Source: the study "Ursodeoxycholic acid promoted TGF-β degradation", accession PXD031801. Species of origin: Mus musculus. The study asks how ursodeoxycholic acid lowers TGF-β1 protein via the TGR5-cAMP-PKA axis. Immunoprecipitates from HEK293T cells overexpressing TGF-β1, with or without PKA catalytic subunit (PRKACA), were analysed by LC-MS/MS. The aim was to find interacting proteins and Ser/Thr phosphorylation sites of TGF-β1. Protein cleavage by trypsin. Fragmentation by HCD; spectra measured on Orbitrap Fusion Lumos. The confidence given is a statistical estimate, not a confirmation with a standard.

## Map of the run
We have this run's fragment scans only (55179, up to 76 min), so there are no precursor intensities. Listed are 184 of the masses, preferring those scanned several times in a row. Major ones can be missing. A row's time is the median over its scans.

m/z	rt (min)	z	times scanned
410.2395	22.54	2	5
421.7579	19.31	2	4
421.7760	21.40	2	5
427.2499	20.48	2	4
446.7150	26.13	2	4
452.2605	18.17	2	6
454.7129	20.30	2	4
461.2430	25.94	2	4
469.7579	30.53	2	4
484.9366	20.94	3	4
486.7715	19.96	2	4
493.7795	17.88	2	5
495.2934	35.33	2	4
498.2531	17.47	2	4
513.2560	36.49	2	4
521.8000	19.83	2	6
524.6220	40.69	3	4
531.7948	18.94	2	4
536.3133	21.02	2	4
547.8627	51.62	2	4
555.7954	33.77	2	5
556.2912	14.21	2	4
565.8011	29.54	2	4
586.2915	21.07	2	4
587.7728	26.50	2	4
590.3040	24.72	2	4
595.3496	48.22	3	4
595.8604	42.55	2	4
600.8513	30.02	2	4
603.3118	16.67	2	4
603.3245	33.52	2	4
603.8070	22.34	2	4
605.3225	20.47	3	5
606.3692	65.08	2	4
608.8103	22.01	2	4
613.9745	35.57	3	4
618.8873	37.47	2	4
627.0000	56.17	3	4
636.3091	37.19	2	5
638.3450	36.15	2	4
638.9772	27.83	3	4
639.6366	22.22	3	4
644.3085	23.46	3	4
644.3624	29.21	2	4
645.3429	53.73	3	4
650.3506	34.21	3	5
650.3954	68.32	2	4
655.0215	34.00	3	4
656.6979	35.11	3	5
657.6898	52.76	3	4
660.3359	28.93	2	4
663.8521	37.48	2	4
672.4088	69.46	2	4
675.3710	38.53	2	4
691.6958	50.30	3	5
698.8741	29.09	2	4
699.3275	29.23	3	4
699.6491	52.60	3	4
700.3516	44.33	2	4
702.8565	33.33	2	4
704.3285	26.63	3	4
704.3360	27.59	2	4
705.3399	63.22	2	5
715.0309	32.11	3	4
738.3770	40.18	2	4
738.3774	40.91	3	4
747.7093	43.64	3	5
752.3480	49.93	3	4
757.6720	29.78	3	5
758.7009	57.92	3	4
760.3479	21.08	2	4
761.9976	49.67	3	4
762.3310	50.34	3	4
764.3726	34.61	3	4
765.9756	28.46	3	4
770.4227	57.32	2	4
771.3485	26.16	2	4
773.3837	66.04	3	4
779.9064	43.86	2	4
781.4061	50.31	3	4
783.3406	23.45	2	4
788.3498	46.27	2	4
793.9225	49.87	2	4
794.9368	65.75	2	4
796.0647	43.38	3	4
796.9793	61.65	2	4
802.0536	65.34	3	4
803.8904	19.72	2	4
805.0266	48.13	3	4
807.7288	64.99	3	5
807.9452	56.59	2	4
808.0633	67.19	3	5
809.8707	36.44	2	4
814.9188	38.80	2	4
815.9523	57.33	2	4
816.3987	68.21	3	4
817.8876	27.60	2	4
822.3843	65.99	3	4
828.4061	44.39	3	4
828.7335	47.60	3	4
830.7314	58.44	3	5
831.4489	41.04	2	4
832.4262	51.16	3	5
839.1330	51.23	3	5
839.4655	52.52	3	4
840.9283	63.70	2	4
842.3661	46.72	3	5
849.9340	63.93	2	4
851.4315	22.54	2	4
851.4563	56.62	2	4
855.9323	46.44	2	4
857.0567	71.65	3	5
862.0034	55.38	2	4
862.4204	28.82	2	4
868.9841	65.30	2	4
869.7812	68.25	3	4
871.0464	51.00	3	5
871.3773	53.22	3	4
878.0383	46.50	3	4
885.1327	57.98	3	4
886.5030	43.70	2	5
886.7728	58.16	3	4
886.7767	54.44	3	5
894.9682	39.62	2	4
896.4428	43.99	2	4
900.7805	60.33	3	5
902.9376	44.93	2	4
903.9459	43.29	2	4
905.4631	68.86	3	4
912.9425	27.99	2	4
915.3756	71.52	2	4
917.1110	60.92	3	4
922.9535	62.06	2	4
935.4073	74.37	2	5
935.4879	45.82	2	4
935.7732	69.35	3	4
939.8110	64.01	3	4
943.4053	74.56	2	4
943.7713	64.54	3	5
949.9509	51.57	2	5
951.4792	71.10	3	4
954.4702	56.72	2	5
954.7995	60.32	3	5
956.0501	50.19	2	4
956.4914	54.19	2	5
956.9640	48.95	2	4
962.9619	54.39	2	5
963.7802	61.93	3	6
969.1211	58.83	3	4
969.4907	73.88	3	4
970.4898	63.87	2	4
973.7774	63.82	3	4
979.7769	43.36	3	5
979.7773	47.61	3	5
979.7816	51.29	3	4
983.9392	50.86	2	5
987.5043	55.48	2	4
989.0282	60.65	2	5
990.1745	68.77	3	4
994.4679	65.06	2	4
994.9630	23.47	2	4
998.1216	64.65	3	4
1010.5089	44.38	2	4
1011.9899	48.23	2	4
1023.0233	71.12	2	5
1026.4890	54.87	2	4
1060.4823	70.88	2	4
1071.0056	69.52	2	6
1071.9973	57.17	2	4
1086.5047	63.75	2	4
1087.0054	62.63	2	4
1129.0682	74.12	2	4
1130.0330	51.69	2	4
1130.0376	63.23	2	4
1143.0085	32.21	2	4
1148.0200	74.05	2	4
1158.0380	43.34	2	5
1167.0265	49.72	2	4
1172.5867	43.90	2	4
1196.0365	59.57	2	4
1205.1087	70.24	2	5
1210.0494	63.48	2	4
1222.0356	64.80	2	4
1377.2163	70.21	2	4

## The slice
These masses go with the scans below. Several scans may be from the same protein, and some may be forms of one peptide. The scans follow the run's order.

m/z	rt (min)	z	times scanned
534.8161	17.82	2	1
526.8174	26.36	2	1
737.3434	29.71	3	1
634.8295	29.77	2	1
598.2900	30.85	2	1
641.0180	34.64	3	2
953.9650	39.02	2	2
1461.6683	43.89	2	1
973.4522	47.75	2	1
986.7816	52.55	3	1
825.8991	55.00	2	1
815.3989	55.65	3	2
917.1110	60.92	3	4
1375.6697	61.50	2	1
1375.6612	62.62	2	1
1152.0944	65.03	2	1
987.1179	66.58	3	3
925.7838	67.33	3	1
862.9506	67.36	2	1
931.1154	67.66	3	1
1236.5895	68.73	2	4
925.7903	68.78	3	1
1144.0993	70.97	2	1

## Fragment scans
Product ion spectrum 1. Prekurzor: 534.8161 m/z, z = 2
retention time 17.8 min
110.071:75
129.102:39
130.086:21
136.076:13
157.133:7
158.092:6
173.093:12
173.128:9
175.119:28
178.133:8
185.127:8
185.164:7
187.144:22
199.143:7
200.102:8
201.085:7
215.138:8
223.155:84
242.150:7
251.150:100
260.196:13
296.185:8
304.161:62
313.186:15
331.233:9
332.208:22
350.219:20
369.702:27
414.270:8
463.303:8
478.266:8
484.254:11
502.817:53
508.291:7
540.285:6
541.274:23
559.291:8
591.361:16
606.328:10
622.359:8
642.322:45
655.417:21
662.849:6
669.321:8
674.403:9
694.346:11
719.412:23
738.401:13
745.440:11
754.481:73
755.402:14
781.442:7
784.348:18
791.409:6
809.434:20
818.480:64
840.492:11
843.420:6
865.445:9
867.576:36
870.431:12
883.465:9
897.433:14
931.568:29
Sequence: HLVLQM[Oxidation]ALK
Confidence in the match: very strong
Labelled peaks:
* 260.196 = y2 +LK
* 331.233 = y3 +A
* 478.266 = y4 +M[Oxidation]
* 606.328 = y5 +Q
* 719.412 = y6 +L
* 818.480 = y7 +V
* 931.568 = y8 +L
* 251.150 = b2 +HL
* 350.219 = b3 +V
* 463.303 = b4 +L
* 591.361 = b5 +Q
* 296.185 = b5^2
* 738.401 = b6 +M[Oxidation]
* 369.702 = b6^2
* 809.434 = b7 +A
* 129.102 = y1-18
* 130.086 = y1-17
* 414.270 = y4-64
* 655.417 = y6-64
* 754.481 = y7-64
* 332.208 = b3-18
* 674.403 = b6-64
* 745.440 = b7-64
* 223.155 = a2
* 781.442 = a7
* 502.817 = prec-64^2
* 242.150 = internal-LQ
* 110.071 = imm. H
Probable second peptide in the scan: IAQITGPPDR, charge 2, m/z 534.29; its peaks: y1 175.119, b2 185.127, b3 313.186, y4 484.254, y5 541.274, y6 642.322, y7 755.402, y8 883.465

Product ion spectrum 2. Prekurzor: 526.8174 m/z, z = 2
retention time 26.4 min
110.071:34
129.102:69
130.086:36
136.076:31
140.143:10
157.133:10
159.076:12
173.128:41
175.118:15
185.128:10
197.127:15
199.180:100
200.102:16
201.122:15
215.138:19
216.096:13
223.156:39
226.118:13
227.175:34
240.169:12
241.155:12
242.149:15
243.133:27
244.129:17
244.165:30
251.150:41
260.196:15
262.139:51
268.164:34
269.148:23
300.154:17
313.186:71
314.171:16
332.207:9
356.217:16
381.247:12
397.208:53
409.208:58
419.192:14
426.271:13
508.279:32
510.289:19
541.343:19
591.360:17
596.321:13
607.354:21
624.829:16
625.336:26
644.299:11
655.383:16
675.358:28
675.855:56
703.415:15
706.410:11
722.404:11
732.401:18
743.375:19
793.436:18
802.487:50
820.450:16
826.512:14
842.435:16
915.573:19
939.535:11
Relative to scan 1, this peptide measures about 16.00 Da lighter. Recurring here: that scan's b2, b5 and y2. Shifted by that mass: scan 1's b6 to 722.404, b7 to 793.436, y6 to 703.415, y7 to 802.487, y8 to 915.573.
Sequence: HLVLQMALK
Confidence in the match: very strong
Labelled peaks:
* 260.196 = y2 +LK
* 703.415 = y6
* 802.487 = y7 +V
* 915.573 = y8 +L
* 251.150 = b2 +HL
* 591.360 = b5 +VLQ
* 722.404 = b6 +M
* 793.436 = b7 +A
* 129.102 = y1-18
* 130.086 = y1-17
* 332.207 = b3-18
* 223.156 = a2
* 110.071 = imm. H

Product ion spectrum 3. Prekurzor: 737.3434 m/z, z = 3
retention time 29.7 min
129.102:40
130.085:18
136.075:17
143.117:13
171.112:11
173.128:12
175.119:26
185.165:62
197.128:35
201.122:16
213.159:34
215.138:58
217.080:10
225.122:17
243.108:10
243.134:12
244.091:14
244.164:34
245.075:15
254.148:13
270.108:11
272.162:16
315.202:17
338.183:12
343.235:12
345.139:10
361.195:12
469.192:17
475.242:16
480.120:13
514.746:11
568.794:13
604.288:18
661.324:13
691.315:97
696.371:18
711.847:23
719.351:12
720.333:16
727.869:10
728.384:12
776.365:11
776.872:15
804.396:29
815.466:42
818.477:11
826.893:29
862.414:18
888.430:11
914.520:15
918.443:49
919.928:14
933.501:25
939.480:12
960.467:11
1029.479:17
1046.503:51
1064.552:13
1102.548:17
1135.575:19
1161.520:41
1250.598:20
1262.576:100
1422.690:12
Sequence: ELEDATETADAMN[Deamidated]REVSSLK
Confidence in the match: very strong
Labelled peaks:
* 818.477 = y7
* 933.501 = y8 +N[Deamidated]
* 1064.552 = y9 +M
* 1135.575 = y10 +A
* 1250.598 = y11 +D
* 661.324 = y12^2 +A
* 1422.690 = y13 +T
* 711.847 = y13^2
* 776.365 = y14^2 +E
* 826.893 = y15^2 +T
* 862.414 = y16^2 +A
* 919.928 = y17^2 +D
* 243.134 = b2 +EL
* 129.102 = y1-18
* 130.085 = y1-17
* 225.122 = b2-18
* 469.192 = b4-18
* 215.138 = a2
* 776.872 = y14^2 isotope

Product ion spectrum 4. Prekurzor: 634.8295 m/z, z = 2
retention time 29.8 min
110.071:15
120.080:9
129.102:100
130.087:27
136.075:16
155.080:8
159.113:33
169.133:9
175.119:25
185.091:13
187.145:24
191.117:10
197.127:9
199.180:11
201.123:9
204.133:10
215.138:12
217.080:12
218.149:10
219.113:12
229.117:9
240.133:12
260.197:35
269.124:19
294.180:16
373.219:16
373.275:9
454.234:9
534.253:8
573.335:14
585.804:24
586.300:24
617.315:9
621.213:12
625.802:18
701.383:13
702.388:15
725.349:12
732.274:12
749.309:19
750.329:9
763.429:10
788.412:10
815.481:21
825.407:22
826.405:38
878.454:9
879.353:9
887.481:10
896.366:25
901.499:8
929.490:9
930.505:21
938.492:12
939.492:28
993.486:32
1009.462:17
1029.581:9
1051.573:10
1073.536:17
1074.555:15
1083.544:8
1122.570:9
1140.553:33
Sequence: KFDDENFILK
Confidence in the match: very strong
Protein: Peptidyl-prolyl cis-trans isomerase E (Ppie, Q9QZH3)
Labelled peaks:
* 260.197 = y2 +LK
* 373.275 = y3 +I
* 763.429 = y6 +ENF
* 878.454 = y7 +D
* 993.486 = y8 +D
* 1140.553 = y9 +F
* 749.309 = b6
* 896.366 = b7 +F
* 1009.462 = b8 +I
* 129.102 = y1-18
* 130.087 = y1-17
* 373.219 = y6-18^2
* 732.274 = b6-17
* 879.353 = b7-17
* 120.080 = imm. F
Probable second peptide in the scan: ARPELEELLAK, charge 2, m/z 634.86; its peaks: y2 218.149, y7 815.481, b7 825.407, b8 938.492, b9 1051.573

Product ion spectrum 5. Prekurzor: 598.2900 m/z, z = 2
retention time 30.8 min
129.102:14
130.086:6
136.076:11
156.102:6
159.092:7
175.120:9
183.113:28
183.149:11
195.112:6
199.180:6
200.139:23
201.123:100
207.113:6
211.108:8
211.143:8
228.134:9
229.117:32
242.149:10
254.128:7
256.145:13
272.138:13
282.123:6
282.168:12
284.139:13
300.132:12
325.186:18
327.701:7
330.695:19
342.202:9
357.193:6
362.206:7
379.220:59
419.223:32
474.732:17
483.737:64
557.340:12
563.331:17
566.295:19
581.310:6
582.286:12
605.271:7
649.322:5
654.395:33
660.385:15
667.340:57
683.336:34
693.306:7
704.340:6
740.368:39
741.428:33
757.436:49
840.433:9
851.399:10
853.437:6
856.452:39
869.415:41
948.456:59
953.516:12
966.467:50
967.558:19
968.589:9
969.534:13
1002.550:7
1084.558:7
Sequence: ASSPWTFGGGTK
Confidence in the match: strong
Protein: Immunoglobulin kappa chain variable 9-120 (Igkv9-120, P01639)
Labelled peaks:
* 362.206 = y4
* 419.223 = y5 +G
* 566.295 = y6 +F
* 667.340 = y7 +T
* 853.437 = y8 +W
* 129.102 = y1-18
* 130.086 = y1-17
* 649.322 = y7-18
* 159.092 = imm. W

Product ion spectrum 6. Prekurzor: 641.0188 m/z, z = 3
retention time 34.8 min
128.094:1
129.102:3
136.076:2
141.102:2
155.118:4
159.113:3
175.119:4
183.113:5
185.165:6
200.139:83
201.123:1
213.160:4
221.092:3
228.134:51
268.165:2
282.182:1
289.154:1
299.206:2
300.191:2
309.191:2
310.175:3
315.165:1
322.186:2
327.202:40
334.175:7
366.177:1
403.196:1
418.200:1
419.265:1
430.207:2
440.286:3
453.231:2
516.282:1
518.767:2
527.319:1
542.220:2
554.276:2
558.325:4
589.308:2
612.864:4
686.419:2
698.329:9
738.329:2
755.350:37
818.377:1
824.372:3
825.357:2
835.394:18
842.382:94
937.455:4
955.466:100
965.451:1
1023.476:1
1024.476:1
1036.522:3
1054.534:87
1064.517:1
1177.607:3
Sequence: not identified

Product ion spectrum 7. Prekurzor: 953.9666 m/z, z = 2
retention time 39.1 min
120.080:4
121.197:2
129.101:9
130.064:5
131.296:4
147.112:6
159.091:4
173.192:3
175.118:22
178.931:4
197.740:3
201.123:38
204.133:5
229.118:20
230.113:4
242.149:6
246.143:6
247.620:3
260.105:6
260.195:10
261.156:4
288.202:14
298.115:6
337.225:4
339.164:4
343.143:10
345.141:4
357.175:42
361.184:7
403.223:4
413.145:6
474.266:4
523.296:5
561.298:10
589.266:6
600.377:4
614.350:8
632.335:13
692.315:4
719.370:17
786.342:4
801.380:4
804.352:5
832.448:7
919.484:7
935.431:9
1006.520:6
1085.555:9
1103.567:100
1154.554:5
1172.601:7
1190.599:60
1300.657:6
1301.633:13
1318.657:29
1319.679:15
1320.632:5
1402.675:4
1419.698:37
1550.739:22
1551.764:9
Sequence: DIQMTQSPSSLSASLGER
Confidence in the match: very strong
Protein: Immunoglobulin kappa chain variable 9-120 (Igkv9-120, P01639) (or a close relative)
Labelled peaks:
* 175.118 = y1 +R
* 361.184 = y3 +GE
* 474.266 = y4 +L
* 561.298 = y5 +S
* 632.335 = y6 +A
* 719.370 = y7 +S
* 832.448 = y8 +L
* 919.484 = y9 +S
* 1006.520 = y10 +S
* 1103.567 = y11 +P
* 1190.599 = y12 +S
* 1318.657 = y13 +Q
* 1419.698 = y14 +T
* 1550.739 = y15 +M
* 229.118 = b2 +DI
* 357.175 = b3 +Q
* 589.266 = b5 +MT
* 804.352 = b7 +QS
* 1085.555 = y11-18
* 1172.601 = y12-18
* 1300.657 = y13-18
* 1301.633 = y13-17
* 1402.675 = y14-17
* 339.164 = b3-18
* 786.342 = b7-18
* 201.123 = a2
* 230.113 = internal-TQ
* 242.149 = internal-IQ
* 260.105 = internal-QM

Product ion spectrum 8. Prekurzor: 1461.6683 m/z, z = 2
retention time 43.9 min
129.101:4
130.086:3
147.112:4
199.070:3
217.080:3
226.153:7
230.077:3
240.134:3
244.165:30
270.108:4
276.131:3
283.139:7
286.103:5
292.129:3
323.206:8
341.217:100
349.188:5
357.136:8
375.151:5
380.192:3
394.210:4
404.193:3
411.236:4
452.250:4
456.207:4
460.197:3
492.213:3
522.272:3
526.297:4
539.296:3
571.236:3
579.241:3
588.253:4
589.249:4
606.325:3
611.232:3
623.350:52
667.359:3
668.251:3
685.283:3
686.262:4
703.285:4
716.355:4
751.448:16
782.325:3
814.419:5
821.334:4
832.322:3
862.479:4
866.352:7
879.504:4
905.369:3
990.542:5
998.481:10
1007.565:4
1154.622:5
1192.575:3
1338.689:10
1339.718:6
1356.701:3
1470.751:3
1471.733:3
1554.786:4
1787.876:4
Sequence: unassigned

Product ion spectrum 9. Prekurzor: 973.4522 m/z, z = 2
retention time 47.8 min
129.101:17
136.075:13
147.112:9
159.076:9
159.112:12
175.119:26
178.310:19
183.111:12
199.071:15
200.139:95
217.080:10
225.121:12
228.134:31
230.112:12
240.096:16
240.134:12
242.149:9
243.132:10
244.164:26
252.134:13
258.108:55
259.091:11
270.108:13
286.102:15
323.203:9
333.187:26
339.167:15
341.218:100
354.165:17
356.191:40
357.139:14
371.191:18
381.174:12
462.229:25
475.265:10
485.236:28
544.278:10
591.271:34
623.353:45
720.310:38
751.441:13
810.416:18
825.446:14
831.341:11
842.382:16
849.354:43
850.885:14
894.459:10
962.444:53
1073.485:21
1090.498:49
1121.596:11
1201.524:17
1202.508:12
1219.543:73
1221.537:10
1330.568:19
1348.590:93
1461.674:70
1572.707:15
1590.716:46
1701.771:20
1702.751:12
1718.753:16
Sequence: NIQELEEQLEEEESAR
Confidence in the match: very strong
Labelled peaks:
* 175.119 = y1 +R
* 333.187 = y3 +SA
* 462.229 = y4 +E
* 591.271 = y5 +E
* 720.310 = y6 +E
* 849.354 = y7 +E
* 962.444 = y8 +L
* 1090.498 = y9 +Q
* 1219.543 = y10 +E
* 1348.590 = y11 +E
* 1461.674 = y12 +L
* 1590.716 = y13 +E
* 1718.753 = y14 +Q
* 228.134 = b2 +NI
* 356.191 = b3 +Q
* 485.236 = b4 +E
* 831.341 = y7-18
* 1073.485 = y9-17
* 1201.524 = y10-18
* 1202.508 = y10-17
* 1330.568 = y11-18
* 1572.707 = y13-18
* 1701.771 = y14-17
* 850.885 = y14-18^2
* 339.167 = b3-17
* 200.139 = a2
* 159.076 = internal-SA
* 199.071 = internal-ES-18
* 217.080 = internal-ES
* 225.121 = internal-EL-18
* 230.112 = internal-QE-28
* 240.096 = internal-QE-18
* 242.149 = internal-IQ
* 243.132 = internal-EL
* 258.108 = internal-QE
* 259.091 = internal-EE
* 371.191 = internal-IQE

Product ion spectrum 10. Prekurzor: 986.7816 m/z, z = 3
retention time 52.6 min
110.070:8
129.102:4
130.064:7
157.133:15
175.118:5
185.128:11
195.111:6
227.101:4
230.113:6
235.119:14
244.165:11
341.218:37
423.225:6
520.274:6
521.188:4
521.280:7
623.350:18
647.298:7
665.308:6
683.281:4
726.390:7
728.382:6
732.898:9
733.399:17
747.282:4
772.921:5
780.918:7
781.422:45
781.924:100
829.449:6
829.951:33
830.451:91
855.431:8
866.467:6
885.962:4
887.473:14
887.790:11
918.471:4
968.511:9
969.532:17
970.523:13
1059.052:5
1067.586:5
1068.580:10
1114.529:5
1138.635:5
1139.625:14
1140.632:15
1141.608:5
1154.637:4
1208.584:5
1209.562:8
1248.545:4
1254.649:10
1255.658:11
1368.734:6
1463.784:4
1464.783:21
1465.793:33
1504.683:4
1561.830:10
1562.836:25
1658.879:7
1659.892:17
Sequence: ASESVDNYDINFM[Oxidation]N[Deamidated]WFQQKPGQPPK as its M+1 isotope
Confidence in the match: very weak
Alternative assignments: ASESVDN[Deamidated]YDINFM[Oxidation]NWFQQKPGQPPK as its M+1 isotope [very weak]; ASESVDNYDIN[Deamidated]FM[Oxidation]NWFQQKPGQPPK as its M+1 isotope [very weak]
Protein: Ig kappa chain V-III region 50S10.1 (P03977), if the peptide is right
Labelled peaks, taking the likeliest candidate:
* 244.165 = y2 +PK
* 341.218 = y3 +P
* 623.350 = y6 +PGQ
* 1154.637 = y10
* 129.102 = y1-18

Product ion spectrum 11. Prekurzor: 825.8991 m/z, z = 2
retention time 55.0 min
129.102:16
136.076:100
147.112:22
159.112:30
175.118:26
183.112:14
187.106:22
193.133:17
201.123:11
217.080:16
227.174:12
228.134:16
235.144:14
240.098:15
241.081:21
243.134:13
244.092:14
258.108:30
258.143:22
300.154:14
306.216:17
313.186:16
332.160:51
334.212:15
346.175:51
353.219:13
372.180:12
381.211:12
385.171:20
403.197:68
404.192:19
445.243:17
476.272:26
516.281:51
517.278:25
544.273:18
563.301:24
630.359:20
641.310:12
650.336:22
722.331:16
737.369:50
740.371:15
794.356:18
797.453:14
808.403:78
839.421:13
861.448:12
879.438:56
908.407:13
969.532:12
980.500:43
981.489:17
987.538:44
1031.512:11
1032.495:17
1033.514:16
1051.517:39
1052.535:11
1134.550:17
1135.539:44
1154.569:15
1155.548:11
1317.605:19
Sequence: unassigned

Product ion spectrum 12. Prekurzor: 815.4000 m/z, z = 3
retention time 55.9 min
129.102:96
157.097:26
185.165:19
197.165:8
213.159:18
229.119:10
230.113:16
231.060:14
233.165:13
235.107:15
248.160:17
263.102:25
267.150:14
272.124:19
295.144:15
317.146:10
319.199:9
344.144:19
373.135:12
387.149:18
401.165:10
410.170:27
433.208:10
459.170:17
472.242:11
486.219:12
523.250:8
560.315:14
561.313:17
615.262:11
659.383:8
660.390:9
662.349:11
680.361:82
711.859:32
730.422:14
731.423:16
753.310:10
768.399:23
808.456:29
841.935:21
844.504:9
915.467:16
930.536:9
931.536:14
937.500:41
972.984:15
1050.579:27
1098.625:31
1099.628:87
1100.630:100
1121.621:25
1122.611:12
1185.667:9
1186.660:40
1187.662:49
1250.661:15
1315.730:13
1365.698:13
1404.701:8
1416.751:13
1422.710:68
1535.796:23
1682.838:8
Sequence: GVDDLDFFIGDEAIEKPTYATK
Confidence in the match: very strong
Protein: Actin-related protein 3 (Actr3, Q99JY9)
Labelled peaks:
* 248.160 = y2 +TK
* 319.199 = y3 +A
* 680.361 = y6 +PTY
* 808.456 = y7 +K
* 937.500 = y8 +E
* 1050.579 = y9 +I
* 1121.621 = y10 +A
* 561.313 = y10^2
* 1250.661 = y11 +E
* 1365.698 = y12 +D
* 1422.710 = y13 +G
* 711.859 = y13^2
* 1535.796 = y14 +I
* 768.399 = y14^2
* 841.935 = y15^2 +F
* 915.467 = y16^2 +F
* 972.984 = y17^2 +D
* 157.097 = b2 +GV
* 272.124 = b3 +D
* 387.149 = b4 +D
* 615.262 = b6 +LD
* 662.349 = y6-18
* 1404.701 = y13-18
* 129.102 = a2
* 229.119 = internal-DL
* 231.060 = internal-DD
* 235.107 = internal-YA
* 263.102 = internal-DF
* 267.150 = internal-FF-28
* 295.144 = internal-FF
* 344.144 = internal-DDL
* 373.135 = internal-GDEA
* 410.170 = internal-DFF
* 433.208 = internal-FIGD
* 459.170 = internal-DDLD

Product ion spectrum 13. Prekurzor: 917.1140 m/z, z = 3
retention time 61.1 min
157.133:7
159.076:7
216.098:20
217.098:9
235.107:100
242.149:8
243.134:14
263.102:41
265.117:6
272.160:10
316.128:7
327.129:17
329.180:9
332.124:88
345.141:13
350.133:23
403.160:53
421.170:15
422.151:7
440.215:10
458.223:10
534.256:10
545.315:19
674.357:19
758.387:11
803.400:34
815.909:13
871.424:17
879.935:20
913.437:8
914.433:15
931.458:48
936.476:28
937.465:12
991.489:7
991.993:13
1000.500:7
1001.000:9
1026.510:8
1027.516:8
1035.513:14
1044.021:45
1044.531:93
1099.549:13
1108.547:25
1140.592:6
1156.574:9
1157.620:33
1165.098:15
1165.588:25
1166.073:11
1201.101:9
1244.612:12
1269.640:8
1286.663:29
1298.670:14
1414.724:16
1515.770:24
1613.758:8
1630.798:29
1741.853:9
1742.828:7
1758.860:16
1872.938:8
Sequence: DFSALESQLQDTQELLQEENRQK
Confidence in the match: very strong
Labelled peaks:
* 545.315 = y4
* 674.357 = y5 +E
* 803.400 = y6 +E
* 931.458 = y7 +Q
* 1044.531 = y8 +L
* 1157.620 = y9 +L
* 1286.663 = y10 +E
* 1414.724 = y11 +Q
* 1515.770 = y12 +T
* 758.387 = y12^2
* 1630.798 = y13 +D
* 815.909 = y13^2
* 1758.860 = y14 +Q
* 879.935 = y14^2
* 936.476 = y15^2 +L
* 1000.500 = y16^2 +Q
* 1044.021 = y17^2 +S
* 1108.547 = y18^2 +E
* 263.102 = b2 +DF
* 350.133 = b3 +S
* 421.170 = b4 +A
* 534.256 = b5 +L
* 913.437 = y7-18
* 914.433 = y7-17
* 1027.516 = y8-17
* 1140.592 = y9-17
* 1269.640 = y10-17
* 1613.758 = y13-17
* 1741.853 = y14-17
* 871.424 = y14-17^2
* 991.993 = y16-17^2
* 1035.513 = y17-17^2
* 1099.549 = y18-18^2
* 1156.574 = y19-17^2
* 332.124 = b3-18
* 403.160 = b4-18
* 235.107 = a2
* 159.076 = internal-SA
* 216.098 = internal-SQ
* 242.149 = internal-QL
* 243.134 = internal-LE
* 272.160 = internal-SAL
* 327.129 = internal-ESQ-18
* 329.180 = internal-SQL
* 345.141 = internal-ESQ
* 458.223 = internal-LESQ
* 1001.000 = y16^2 isotope

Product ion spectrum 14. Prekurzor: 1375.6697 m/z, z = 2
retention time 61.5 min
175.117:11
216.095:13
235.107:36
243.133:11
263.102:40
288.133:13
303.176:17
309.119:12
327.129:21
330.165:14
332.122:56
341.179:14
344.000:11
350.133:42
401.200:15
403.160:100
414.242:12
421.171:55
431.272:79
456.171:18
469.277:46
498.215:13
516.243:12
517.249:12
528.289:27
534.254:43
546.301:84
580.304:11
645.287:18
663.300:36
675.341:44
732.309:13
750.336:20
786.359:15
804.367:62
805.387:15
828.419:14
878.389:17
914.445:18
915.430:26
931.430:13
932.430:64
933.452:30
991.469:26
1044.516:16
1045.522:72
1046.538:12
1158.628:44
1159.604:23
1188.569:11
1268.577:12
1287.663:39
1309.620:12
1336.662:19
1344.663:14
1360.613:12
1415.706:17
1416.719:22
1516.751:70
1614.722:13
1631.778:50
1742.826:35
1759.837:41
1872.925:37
Relative to scan 13, the neutral mass is about 1.00 Da heavier. Shared peaks include that scan's b2, b3, b4 and b5. Shifted by that mass: scan 13's y8 to 1045.522, y9 to 1158.628, y10 to 1287.663, y11 to 1415.706, y12 to 1516.751.
Sequence: DFSALESQLQDTQELLQEEN[Deamidated]RQK
Confidence in the match: strong
Labelled peaks:
* 431.272 = y3 +RQK
* 546.301 = y4 +N[Deamidated]
* 675.341 = y5 +E
* 932.430 = y7 +QE
* 1045.522 = y8 +L
* 1158.628 = y9 +L
* 1287.663 = y10 +E
* 1415.706 = y11 +Q
* 1516.751 = y12 +T
* 1631.778 = y13 +D
* 1759.837 = y14 +Q
* 1872.925 = y15 +L
* 1044.516 = y17^2 +SQ
* 263.102 = b2 +DF
* 350.133 = b3 +S
* 421.171 = b4 +A
* 534.254 = b5 +L
* 663.300 = b6 +E
* 750.336 = b7 +S
* 878.389 = b8 +Q
* 991.469 = b9 +L
* 414.242 = y3-17
* 528.289 = y4-18
* 786.359 = y6-18
* 914.445 = y7-18
* 915.430 = y7-17
* 1742.826 = y14-17
* 1309.620 = y22-17^2
* 332.122 = b3-18
* 403.160 = b4-18
* 516.243 = b5-18
* 645.287 = b6-18
* 732.309 = b7-18
* 235.107 = a2
* 216.095 = internal-SQ
* 243.133 = internal-LE
* 330.165 = internal-LES
* 401.200 = internal-SALE
* 1416.719 = y11 isotope

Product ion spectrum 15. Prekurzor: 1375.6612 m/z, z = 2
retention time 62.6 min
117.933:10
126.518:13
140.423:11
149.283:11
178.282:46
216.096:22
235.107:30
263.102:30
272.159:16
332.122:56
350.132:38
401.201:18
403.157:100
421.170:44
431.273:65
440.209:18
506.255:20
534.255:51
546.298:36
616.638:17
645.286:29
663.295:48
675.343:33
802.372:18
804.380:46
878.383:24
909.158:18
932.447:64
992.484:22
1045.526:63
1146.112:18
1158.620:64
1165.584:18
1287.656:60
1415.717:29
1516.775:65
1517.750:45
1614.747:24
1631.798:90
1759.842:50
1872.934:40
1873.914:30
The same precursor as scan 14. Shared peaks include scan 14's y8, y9, y10, y11, y12, y13, y14 and y15.
Sequence: DFSALESQLQDTQELLQEEN[Deamidated]RQK
Confidence in the match: very strong
Labelled peaks:
* 431.273 = y3 +RQK
* 546.298 = y4 +N[Deamidated]
* 675.343 = y5 +E
* 804.380 = y6 +E
* 932.447 = y7 +Q
* 1045.526 = y8 +L
* 1158.620 = y9 +L
* 1287.656 = y10 +E
* 1415.717 = y11 +Q
* 1516.775 = y12 +T
* 1631.798 = y13 +D
* 1759.842 = y14 +Q
* 1872.934 = y15 +L
* 1165.584 = y19^2
* 263.102 = b2 +DF
* 350.132 = b3 +S
* 421.170 = b4 +A
* 534.255 = b5 +L
* 663.295 = b6 +E
* 878.383 = b8 +SQ
* 1614.747 = y13-17
* 992.484 = y16-17^2
* 332.122 = b3-18
* 403.157 = b4-18
* 645.286 = b6-18
* 235.107 = a2
* 216.096 = internal-SQ
* 272.159 = internal-SAL
* 401.201 = internal-SALE

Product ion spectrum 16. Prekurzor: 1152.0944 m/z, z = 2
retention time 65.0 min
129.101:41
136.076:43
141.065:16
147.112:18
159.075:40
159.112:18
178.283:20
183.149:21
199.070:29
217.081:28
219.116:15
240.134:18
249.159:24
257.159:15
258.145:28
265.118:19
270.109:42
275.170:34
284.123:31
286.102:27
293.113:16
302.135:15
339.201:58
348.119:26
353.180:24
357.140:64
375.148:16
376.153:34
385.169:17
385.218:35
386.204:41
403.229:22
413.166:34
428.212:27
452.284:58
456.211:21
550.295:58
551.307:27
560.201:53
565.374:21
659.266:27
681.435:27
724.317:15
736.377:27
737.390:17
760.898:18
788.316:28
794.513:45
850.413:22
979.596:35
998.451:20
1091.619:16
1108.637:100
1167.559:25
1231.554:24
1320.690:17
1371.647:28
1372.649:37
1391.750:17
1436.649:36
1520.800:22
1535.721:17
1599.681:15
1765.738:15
Sequence: KTPIQILGQEPDAEM[Oxidation]VEYLI
Confidence in the match: strong
Labelled peaks:
* 681.435 = b6
* 794.513 = b7 +L
* 979.596 = b9 +GQ
* 1108.637 = b10 +E
* 1391.750 = b13 +PDA
* 1520.800 = b14 +E
* 760.898 = b14^2
* 1091.619 = b10-17
* 136.076 = imm. Y

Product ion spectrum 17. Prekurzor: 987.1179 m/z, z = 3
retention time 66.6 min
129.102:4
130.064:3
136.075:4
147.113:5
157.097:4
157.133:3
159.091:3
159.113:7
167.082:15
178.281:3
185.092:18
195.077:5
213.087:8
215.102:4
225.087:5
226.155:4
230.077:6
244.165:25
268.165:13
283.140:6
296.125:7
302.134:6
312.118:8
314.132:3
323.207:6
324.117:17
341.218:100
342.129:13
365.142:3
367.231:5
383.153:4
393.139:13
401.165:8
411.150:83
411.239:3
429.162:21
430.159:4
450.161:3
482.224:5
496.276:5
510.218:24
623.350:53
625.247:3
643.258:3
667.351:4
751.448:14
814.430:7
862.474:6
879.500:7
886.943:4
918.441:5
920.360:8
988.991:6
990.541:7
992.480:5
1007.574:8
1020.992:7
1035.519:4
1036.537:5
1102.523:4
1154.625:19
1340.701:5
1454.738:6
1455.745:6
Sequence: ASESVDNYDINFM[Oxidation]N[Deamidated]WFQQKPGQPPK as its M+2 isotope
Confidence in the match: weak
Alternative assignments: ASESVDNYDIN[Deamidated]FM[Oxidation]NWFQQKPGQPPK as its M+2 isotope [very weak]
Protein: Ig kappa chain V-III region 50S10.1 (P03977)
Labelled peaks, taking the likeliest candidate:
* 147.113 = y1 +K
* 244.165 = y2 +P
* 341.218 = y3 +P
* 623.350 = y6 +PGQ
* 751.448 = y7 +K
* 879.500 = y8 +Q
* 1007.574 = y9 +Q
* 1154.625 = y10 +F
* 1340.701 = y11 +W
* 1455.745 = y12 +N[Deamidated]
* 988.991 = y16^2
* 129.102 = y1-18
* 226.155 = y2-18
* 323.207 = y3-18
* 862.474 = y8-17
* 990.541 = y9-17
* 283.140 = internal-PGQ
* 302.134 = internal-SVD
* 393.139 = internal-DNY
* 136.075 = imm. Y
* 159.091 = imm. W

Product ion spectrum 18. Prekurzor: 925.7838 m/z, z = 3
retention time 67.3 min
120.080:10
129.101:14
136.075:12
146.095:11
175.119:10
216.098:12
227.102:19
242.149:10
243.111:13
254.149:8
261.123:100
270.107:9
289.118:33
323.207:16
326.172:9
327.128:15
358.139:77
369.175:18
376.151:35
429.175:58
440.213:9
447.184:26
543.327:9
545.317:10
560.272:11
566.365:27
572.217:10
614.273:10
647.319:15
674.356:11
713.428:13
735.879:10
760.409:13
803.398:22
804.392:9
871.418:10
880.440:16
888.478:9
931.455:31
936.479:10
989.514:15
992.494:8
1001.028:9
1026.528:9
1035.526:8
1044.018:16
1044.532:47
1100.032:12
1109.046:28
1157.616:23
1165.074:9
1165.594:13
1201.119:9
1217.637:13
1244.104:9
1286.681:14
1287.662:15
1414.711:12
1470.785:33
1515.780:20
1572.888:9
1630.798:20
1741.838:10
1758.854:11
Against scan 13, the neutral mass is about 26.01 Da heavier. Recurring here: that scan's y9, y10, y11, y12, y13, y14, y15^2 and y17^2. Moved by the same mass: that scan's b2 to 289.118, b3 to 376.151, b4 to 447.184, b5 to 560.272.
Sequence: [Delta:H(2)C(2)]-DFSALESQLQDTQELLQEENRQK
Confidence in the match: strong
Labelled peaks:
* 545.317 = y4
* 674.356 = y5 +E
* 803.398 = y6 +E
* 931.455 = y7 +Q
* 1044.532 = y8 +L
* 1157.616 = y9 +L
* 1286.681 = y10 +E
* 1414.711 = y11 +Q
* 1515.780 = y12 +T
* 1630.798 = y13 +D
* 1758.854 = y14 +Q
* 936.479 = y15^2 +L
* 1044.018 = y17^2 +SQ
* 1165.074 = y19^2 +LE
* 1244.104 = y21^2 +SA
* 289.118 = b2 +[Delta:H(2)C(2)]-DF
* 376.151 = b3 +S
* 447.184 = b4 +A
* 560.272 = b5 +L
* 129.101 = y1-18
* 1026.528 = y8-18
* 1741.838 = y14-17
* 871.418 = y14-17^2
* 1035.526 = y17-17^2
* 1100.032 = y18-17^2
* 358.139 = b3-18
* 429.175 = b4-18
* 261.123 = a2
* 216.098 = internal-SQ
* 242.149 = internal-QL
* 120.080 = imm. F

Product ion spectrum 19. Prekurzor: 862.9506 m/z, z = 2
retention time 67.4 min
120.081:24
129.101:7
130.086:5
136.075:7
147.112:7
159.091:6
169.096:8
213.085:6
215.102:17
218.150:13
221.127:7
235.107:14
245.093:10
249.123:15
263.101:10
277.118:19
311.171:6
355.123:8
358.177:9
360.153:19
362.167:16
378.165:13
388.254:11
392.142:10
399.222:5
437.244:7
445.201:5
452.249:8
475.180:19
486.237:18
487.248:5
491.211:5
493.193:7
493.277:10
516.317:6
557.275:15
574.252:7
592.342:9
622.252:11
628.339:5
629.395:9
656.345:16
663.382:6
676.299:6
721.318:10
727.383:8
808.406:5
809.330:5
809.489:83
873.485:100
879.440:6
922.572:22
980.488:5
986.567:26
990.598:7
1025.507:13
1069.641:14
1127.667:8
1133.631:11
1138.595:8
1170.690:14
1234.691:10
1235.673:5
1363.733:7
Sequence: VDFETFLPM[Oxidation]LQAVAK
Confidence in the match: very strong
Labelled peaks:
* 147.112 = y1 +K
* 218.150 = y2 +A
* 388.254 = y4 +AV
* 516.317 = y5 +Q
* 629.395 = y6 +L
* 873.485 = y8 +PM[Oxidation]
* 437.244 = y8^2
* 986.567 = y9 +L
* 1133.631 = y10 +F
* 1234.691 = y11 +T
* 1363.733 = y12 +E
* 215.102 = b2 +VD
* 362.167 = b3 +F
* 491.211 = b4 +E
* 129.101 = y1-18
* 130.086 = y1-17
* 809.489 = y8-64
* 922.572 = y9-64
* 1069.641 = y10-64
* 1170.690 = y11-64
* 574.252 = b5-18
* 721.318 = b6-18
* 358.177 = internal-LPM[Oxidation]
* 360.153 = internal-FET-18
* 378.165 = internal-FET
* 392.142 = internal-DFE
* 486.237 = internal-PM[Oxidation]LQ
* 493.193 = internal-DFET
* 557.275 = internal-PM[Oxidation]LQA
* 656.345 = internal-PM[Oxidation]LQAV
* 120.081 = imm. F

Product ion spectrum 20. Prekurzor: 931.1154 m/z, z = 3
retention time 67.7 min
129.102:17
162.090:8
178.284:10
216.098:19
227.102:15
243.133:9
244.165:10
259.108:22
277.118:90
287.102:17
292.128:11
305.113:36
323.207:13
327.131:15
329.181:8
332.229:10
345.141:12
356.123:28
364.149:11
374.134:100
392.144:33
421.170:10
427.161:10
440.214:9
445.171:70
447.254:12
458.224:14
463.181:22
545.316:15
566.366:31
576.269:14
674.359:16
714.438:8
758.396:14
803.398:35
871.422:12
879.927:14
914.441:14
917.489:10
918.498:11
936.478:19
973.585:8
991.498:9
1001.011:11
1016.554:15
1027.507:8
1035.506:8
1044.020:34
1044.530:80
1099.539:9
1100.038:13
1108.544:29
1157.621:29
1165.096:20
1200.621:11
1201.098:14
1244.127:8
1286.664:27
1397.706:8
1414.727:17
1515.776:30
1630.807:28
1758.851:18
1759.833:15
Relative to scan 13, the neutral mass is about 42.00 Da heavier. Recurring here: that scan's y12, y12^2, y13, y14, y14^2, y15^2, y17^2 and y18^2. Shifted by that mass: that scan's b2 to 305.113, b3 to 392.144, b4 to 463.181, b5 to 576.269.
Sequence: [Acetyl]-DFSALESQLQDTQELLQEENRQK
Confidence in the match: strong
Labelled peaks:
* 545.316 = y4
* 674.359 = y5 +E
* 803.398 = y6 +E
* 1044.530 = y8 +LQ
* 1157.621 = y9 +L
* 1286.664 = y10 +E
* 1414.727 = y11 +Q
* 1515.776 = y12 +T
* 758.396 = y12^2
* 1630.807 = y13 +D
* 1758.851 = y14 +Q
* 879.927 = y14^2
* 936.478 = y15^2 +L
* 1044.020 = y17^2 +SQ
* 1108.544 = y18^2 +E
* 1165.096 = y19^2 +L
* 1200.621 = y20^2 +A
* 1244.127 = y21^2 +S
* 305.113 = b2 +[Acetyl]-DF
* 392.144 = b3 +S
* 463.181 = b4 +A
* 576.269 = b5 +L
* 129.102 = y1-18
* 914.441 = y7-17
* 1027.507 = y8-17
* 1397.706 = y11-17
* 871.422 = y14-17^2
* 991.498 = y16-18^2
* 1035.506 = y17-17^2
* 1099.539 = y18-18^2
* 1100.038 = y18-17^2
* 287.102 = b2-18
* 374.134 = b3-18
* 445.171 = b4-18
* 277.118 = a2
* 364.149 = a3
* 216.098 = internal-SQ
* 243.133 = internal-LE
* 327.131 = internal-ESQ-18
* 329.181 = internal-SQL
* 345.141 = internal-ESQ
* 458.224 = internal-LESQ

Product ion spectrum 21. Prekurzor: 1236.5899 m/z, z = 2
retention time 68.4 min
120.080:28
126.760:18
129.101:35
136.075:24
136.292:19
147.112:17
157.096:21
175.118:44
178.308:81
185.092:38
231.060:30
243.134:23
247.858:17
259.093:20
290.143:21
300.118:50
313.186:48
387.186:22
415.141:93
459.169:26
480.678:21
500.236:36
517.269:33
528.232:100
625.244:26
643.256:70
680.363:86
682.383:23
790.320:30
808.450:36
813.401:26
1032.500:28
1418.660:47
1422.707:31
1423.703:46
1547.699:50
Sequence: [Formyl]-GVDDLDFFIGDEAIEKPTYATK
Confidence in the match: weak
Protein: Actin-related protein 3 (Actr3, Q99JY9), if the peptide is right
Labelled peaks:
* 147.112 = y1 +K
* 680.363 = y6
* 808.450 = y7 +K
* 1422.707 = y13
* 185.092 = b2 +[Formyl]-GV
* 300.118 = b3 +D
* 415.141 = b4 +D
* 528.232 = b5 +L
* 643.256 = b6 +D
* 790.320 = b7 +F
* 129.101 = y1-18
* 625.244 = b6-18
* 157.096 = a2
* 500.236 = a5
* 231.060 = internal-DD
* 243.134 = internal-IE
* 459.169 = internal-DDLD
* 120.080 = imm. F
* 136.075 = imm. Y
* 1423.703 = y13 isotope

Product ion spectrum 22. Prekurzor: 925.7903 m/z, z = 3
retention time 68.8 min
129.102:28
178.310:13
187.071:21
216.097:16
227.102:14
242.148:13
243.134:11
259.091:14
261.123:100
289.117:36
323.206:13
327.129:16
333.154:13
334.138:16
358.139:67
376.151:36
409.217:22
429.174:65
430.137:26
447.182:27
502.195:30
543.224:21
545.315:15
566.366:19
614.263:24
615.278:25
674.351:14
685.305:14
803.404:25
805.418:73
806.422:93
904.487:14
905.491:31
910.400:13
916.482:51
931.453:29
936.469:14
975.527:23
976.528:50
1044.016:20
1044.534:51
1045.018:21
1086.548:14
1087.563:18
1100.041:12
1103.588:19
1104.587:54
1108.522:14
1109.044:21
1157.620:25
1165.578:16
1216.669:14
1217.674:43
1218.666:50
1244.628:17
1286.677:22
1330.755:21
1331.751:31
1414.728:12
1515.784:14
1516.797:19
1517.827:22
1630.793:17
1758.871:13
The same precursor as scan 18. The peaks in common include scan 18's y9, y10, y11, y12, y13, y14, y15^2 and y17^2.
Sequence: [Delta:H(2)C(2)]-DFSALESQLQDTQELLQEENRQK
Confidence in the match: strong
Labelled peaks:
* 545.315 = y4
* 674.351 = y5 +E
* 803.404 = y6 +E
* 931.453 = y7 +Q
* 1044.534 = y8 +L
* 1157.620 = y9 +L
* 1286.677 = y10 +E
* 1414.728 = y11 +Q
* 1515.784 = y12 +T
* 1630.793 = y13 +D
* 1758.871 = y14 +Q
* 936.469 = y15^2 +L
* 1044.016 = y17^2 +SQ
* 1108.522 = y18^2 +E
* 289.117 = b2 +[Delta:H(2)C(2)]-DF
* 376.151 = b3 +S
* 447.182 = b4 +A
* 129.102 = y1-18
* 1100.041 = y18-17^2
* 358.139 = b3-18
* 429.174 = b4-18
* 261.123 = a2
* 1516.797 = y12 isotope

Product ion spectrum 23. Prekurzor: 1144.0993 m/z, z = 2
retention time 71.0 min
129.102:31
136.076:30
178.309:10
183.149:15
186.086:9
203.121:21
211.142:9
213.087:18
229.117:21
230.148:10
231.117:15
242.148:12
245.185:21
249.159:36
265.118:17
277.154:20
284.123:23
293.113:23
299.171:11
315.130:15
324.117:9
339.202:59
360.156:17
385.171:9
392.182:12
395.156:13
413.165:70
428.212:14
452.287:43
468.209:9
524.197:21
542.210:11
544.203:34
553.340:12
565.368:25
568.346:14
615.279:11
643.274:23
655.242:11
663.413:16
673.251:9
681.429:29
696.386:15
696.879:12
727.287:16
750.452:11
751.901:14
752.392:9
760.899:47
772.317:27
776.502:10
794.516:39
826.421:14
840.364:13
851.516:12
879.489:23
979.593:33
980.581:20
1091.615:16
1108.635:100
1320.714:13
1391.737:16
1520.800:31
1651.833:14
Compared with scan 16, this peptide measures about 15.99 Da lighter. Recurring here: that scan's b6, b7, b9, b10, b13, b14 and b14^2.
Sequence: KTPIQILGQEPDAEMVEYLI
Confidence in the match: very strong
Labelled peaks:
* 245.185 = y2 +LI
* 230.148 = b2 +KT
* 568.346 = b5 +PIQ
* 681.429 = b6 +I
* 794.516 = b7 +L
* 979.593 = b9 +GQ
* 1108.635 = b10 +E
* 1320.714 = b12 +PD
* 1391.737 = b13 +A
* 696.386 = b13^2
* 1520.800 = b14 +E
* 760.899 = b14^2
* 1651.833 = b15 +M
* 826.421 = b15^2
* 663.413 = b6-18
* 776.502 = b7-18
* 1091.615 = b10-17
* 751.901 = b14-18^2
* 752.392 = b14-17^2
* 284.123 = internal-PDA
* 299.171 = internal-LGQ
* 315.130 = internal-GQE
* 339.202 = internal-PIQ
* 360.156 = internal-EMV
* 392.182 = internal-VEY
* 413.165 = internal-EPDA
* 428.212 = internal-LGQE
* 452.287 = internal-PIQI
* 544.203 = internal-PDAEM
* 565.368 = internal-PIQIL
* 643.274 = internal-PDAEMV
* 136.076 = imm. Y

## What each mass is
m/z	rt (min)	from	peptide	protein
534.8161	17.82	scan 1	HLVLQM[Oxidation]ALK	-
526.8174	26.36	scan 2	HLVLQMALK	-
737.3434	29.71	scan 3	ELEDATETADAMN[Deamidated]REVSSLK	-
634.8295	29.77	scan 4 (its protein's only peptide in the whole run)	KFDDENFILK	Ppie (rests on one peptide)
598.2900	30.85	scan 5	ASSPWTFGGGTK	Igkv9-120
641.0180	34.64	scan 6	unassigned	-
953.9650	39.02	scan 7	DIQMTQSPSSLSASLGER	Igkv9-120 (or a close relative)
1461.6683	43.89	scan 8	unassigned	-
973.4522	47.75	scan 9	NIQELEEQLEEEESAR	-
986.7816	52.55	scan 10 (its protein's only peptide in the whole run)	ASESVDNYDINFM[Oxidation]N[Deamidated]WFQQKPGQPPK as its M+1 isotope (only a guess)	Ig kappa chain V-III region 50S10.1 (P03977), if the peptide is right (rests on one peptide)
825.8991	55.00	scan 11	unassigned	-
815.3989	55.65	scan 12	GVDDLDFFIGDEAIEKPTYATK	Actr3
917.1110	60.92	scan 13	DFSALESQLQDTQELLQEENRQK	-
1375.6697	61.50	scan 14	DFSALESQLQDTQELLQEEN[Deamidated]RQK	-
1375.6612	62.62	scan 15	DFSALESQLQDTQELLQEEN[Deamidated]RQK	-
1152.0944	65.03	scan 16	KTPIQILGQEPDAEM[Oxidation]VEYLI	-
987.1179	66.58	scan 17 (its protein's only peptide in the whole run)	ASESVDNYDINFM[Oxidation]N[Deamidated]WFQQKPGQPPK as its M+2 isotope (uncertain)	Ig kappa chain V-III region 50S10.1 (P03977) (rests on one peptide)
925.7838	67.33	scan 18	[Delta:H(2)C(2)]-DFSALESQLQDTQELLQEENRQK	-
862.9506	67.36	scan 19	VDFETFLPM[Oxidation]LQAVAK	-
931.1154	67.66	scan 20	[Acetyl]-DFSALESQLQDTQELLQEENRQK	-
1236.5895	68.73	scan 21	[Formyl]-GVDDLDFFIGDEAIEKPTYATK (only a guess)	Actr3, if the peptide is right
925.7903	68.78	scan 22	[Delta:H(2)C(2)]-DFSALESQLQDTQELLQEENRQK	-
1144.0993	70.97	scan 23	KTPIQILGQEPDAEMVEYLI	-

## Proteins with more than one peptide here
- Scans 5 and 7: 2 peptides of Immunoglobulin kappa chain variable 9-120 (Igkv9-120, P01639). These scans cover residues 23-40 and 114-125 of its 130 residues. 1 of the peptides could also come from a close relative.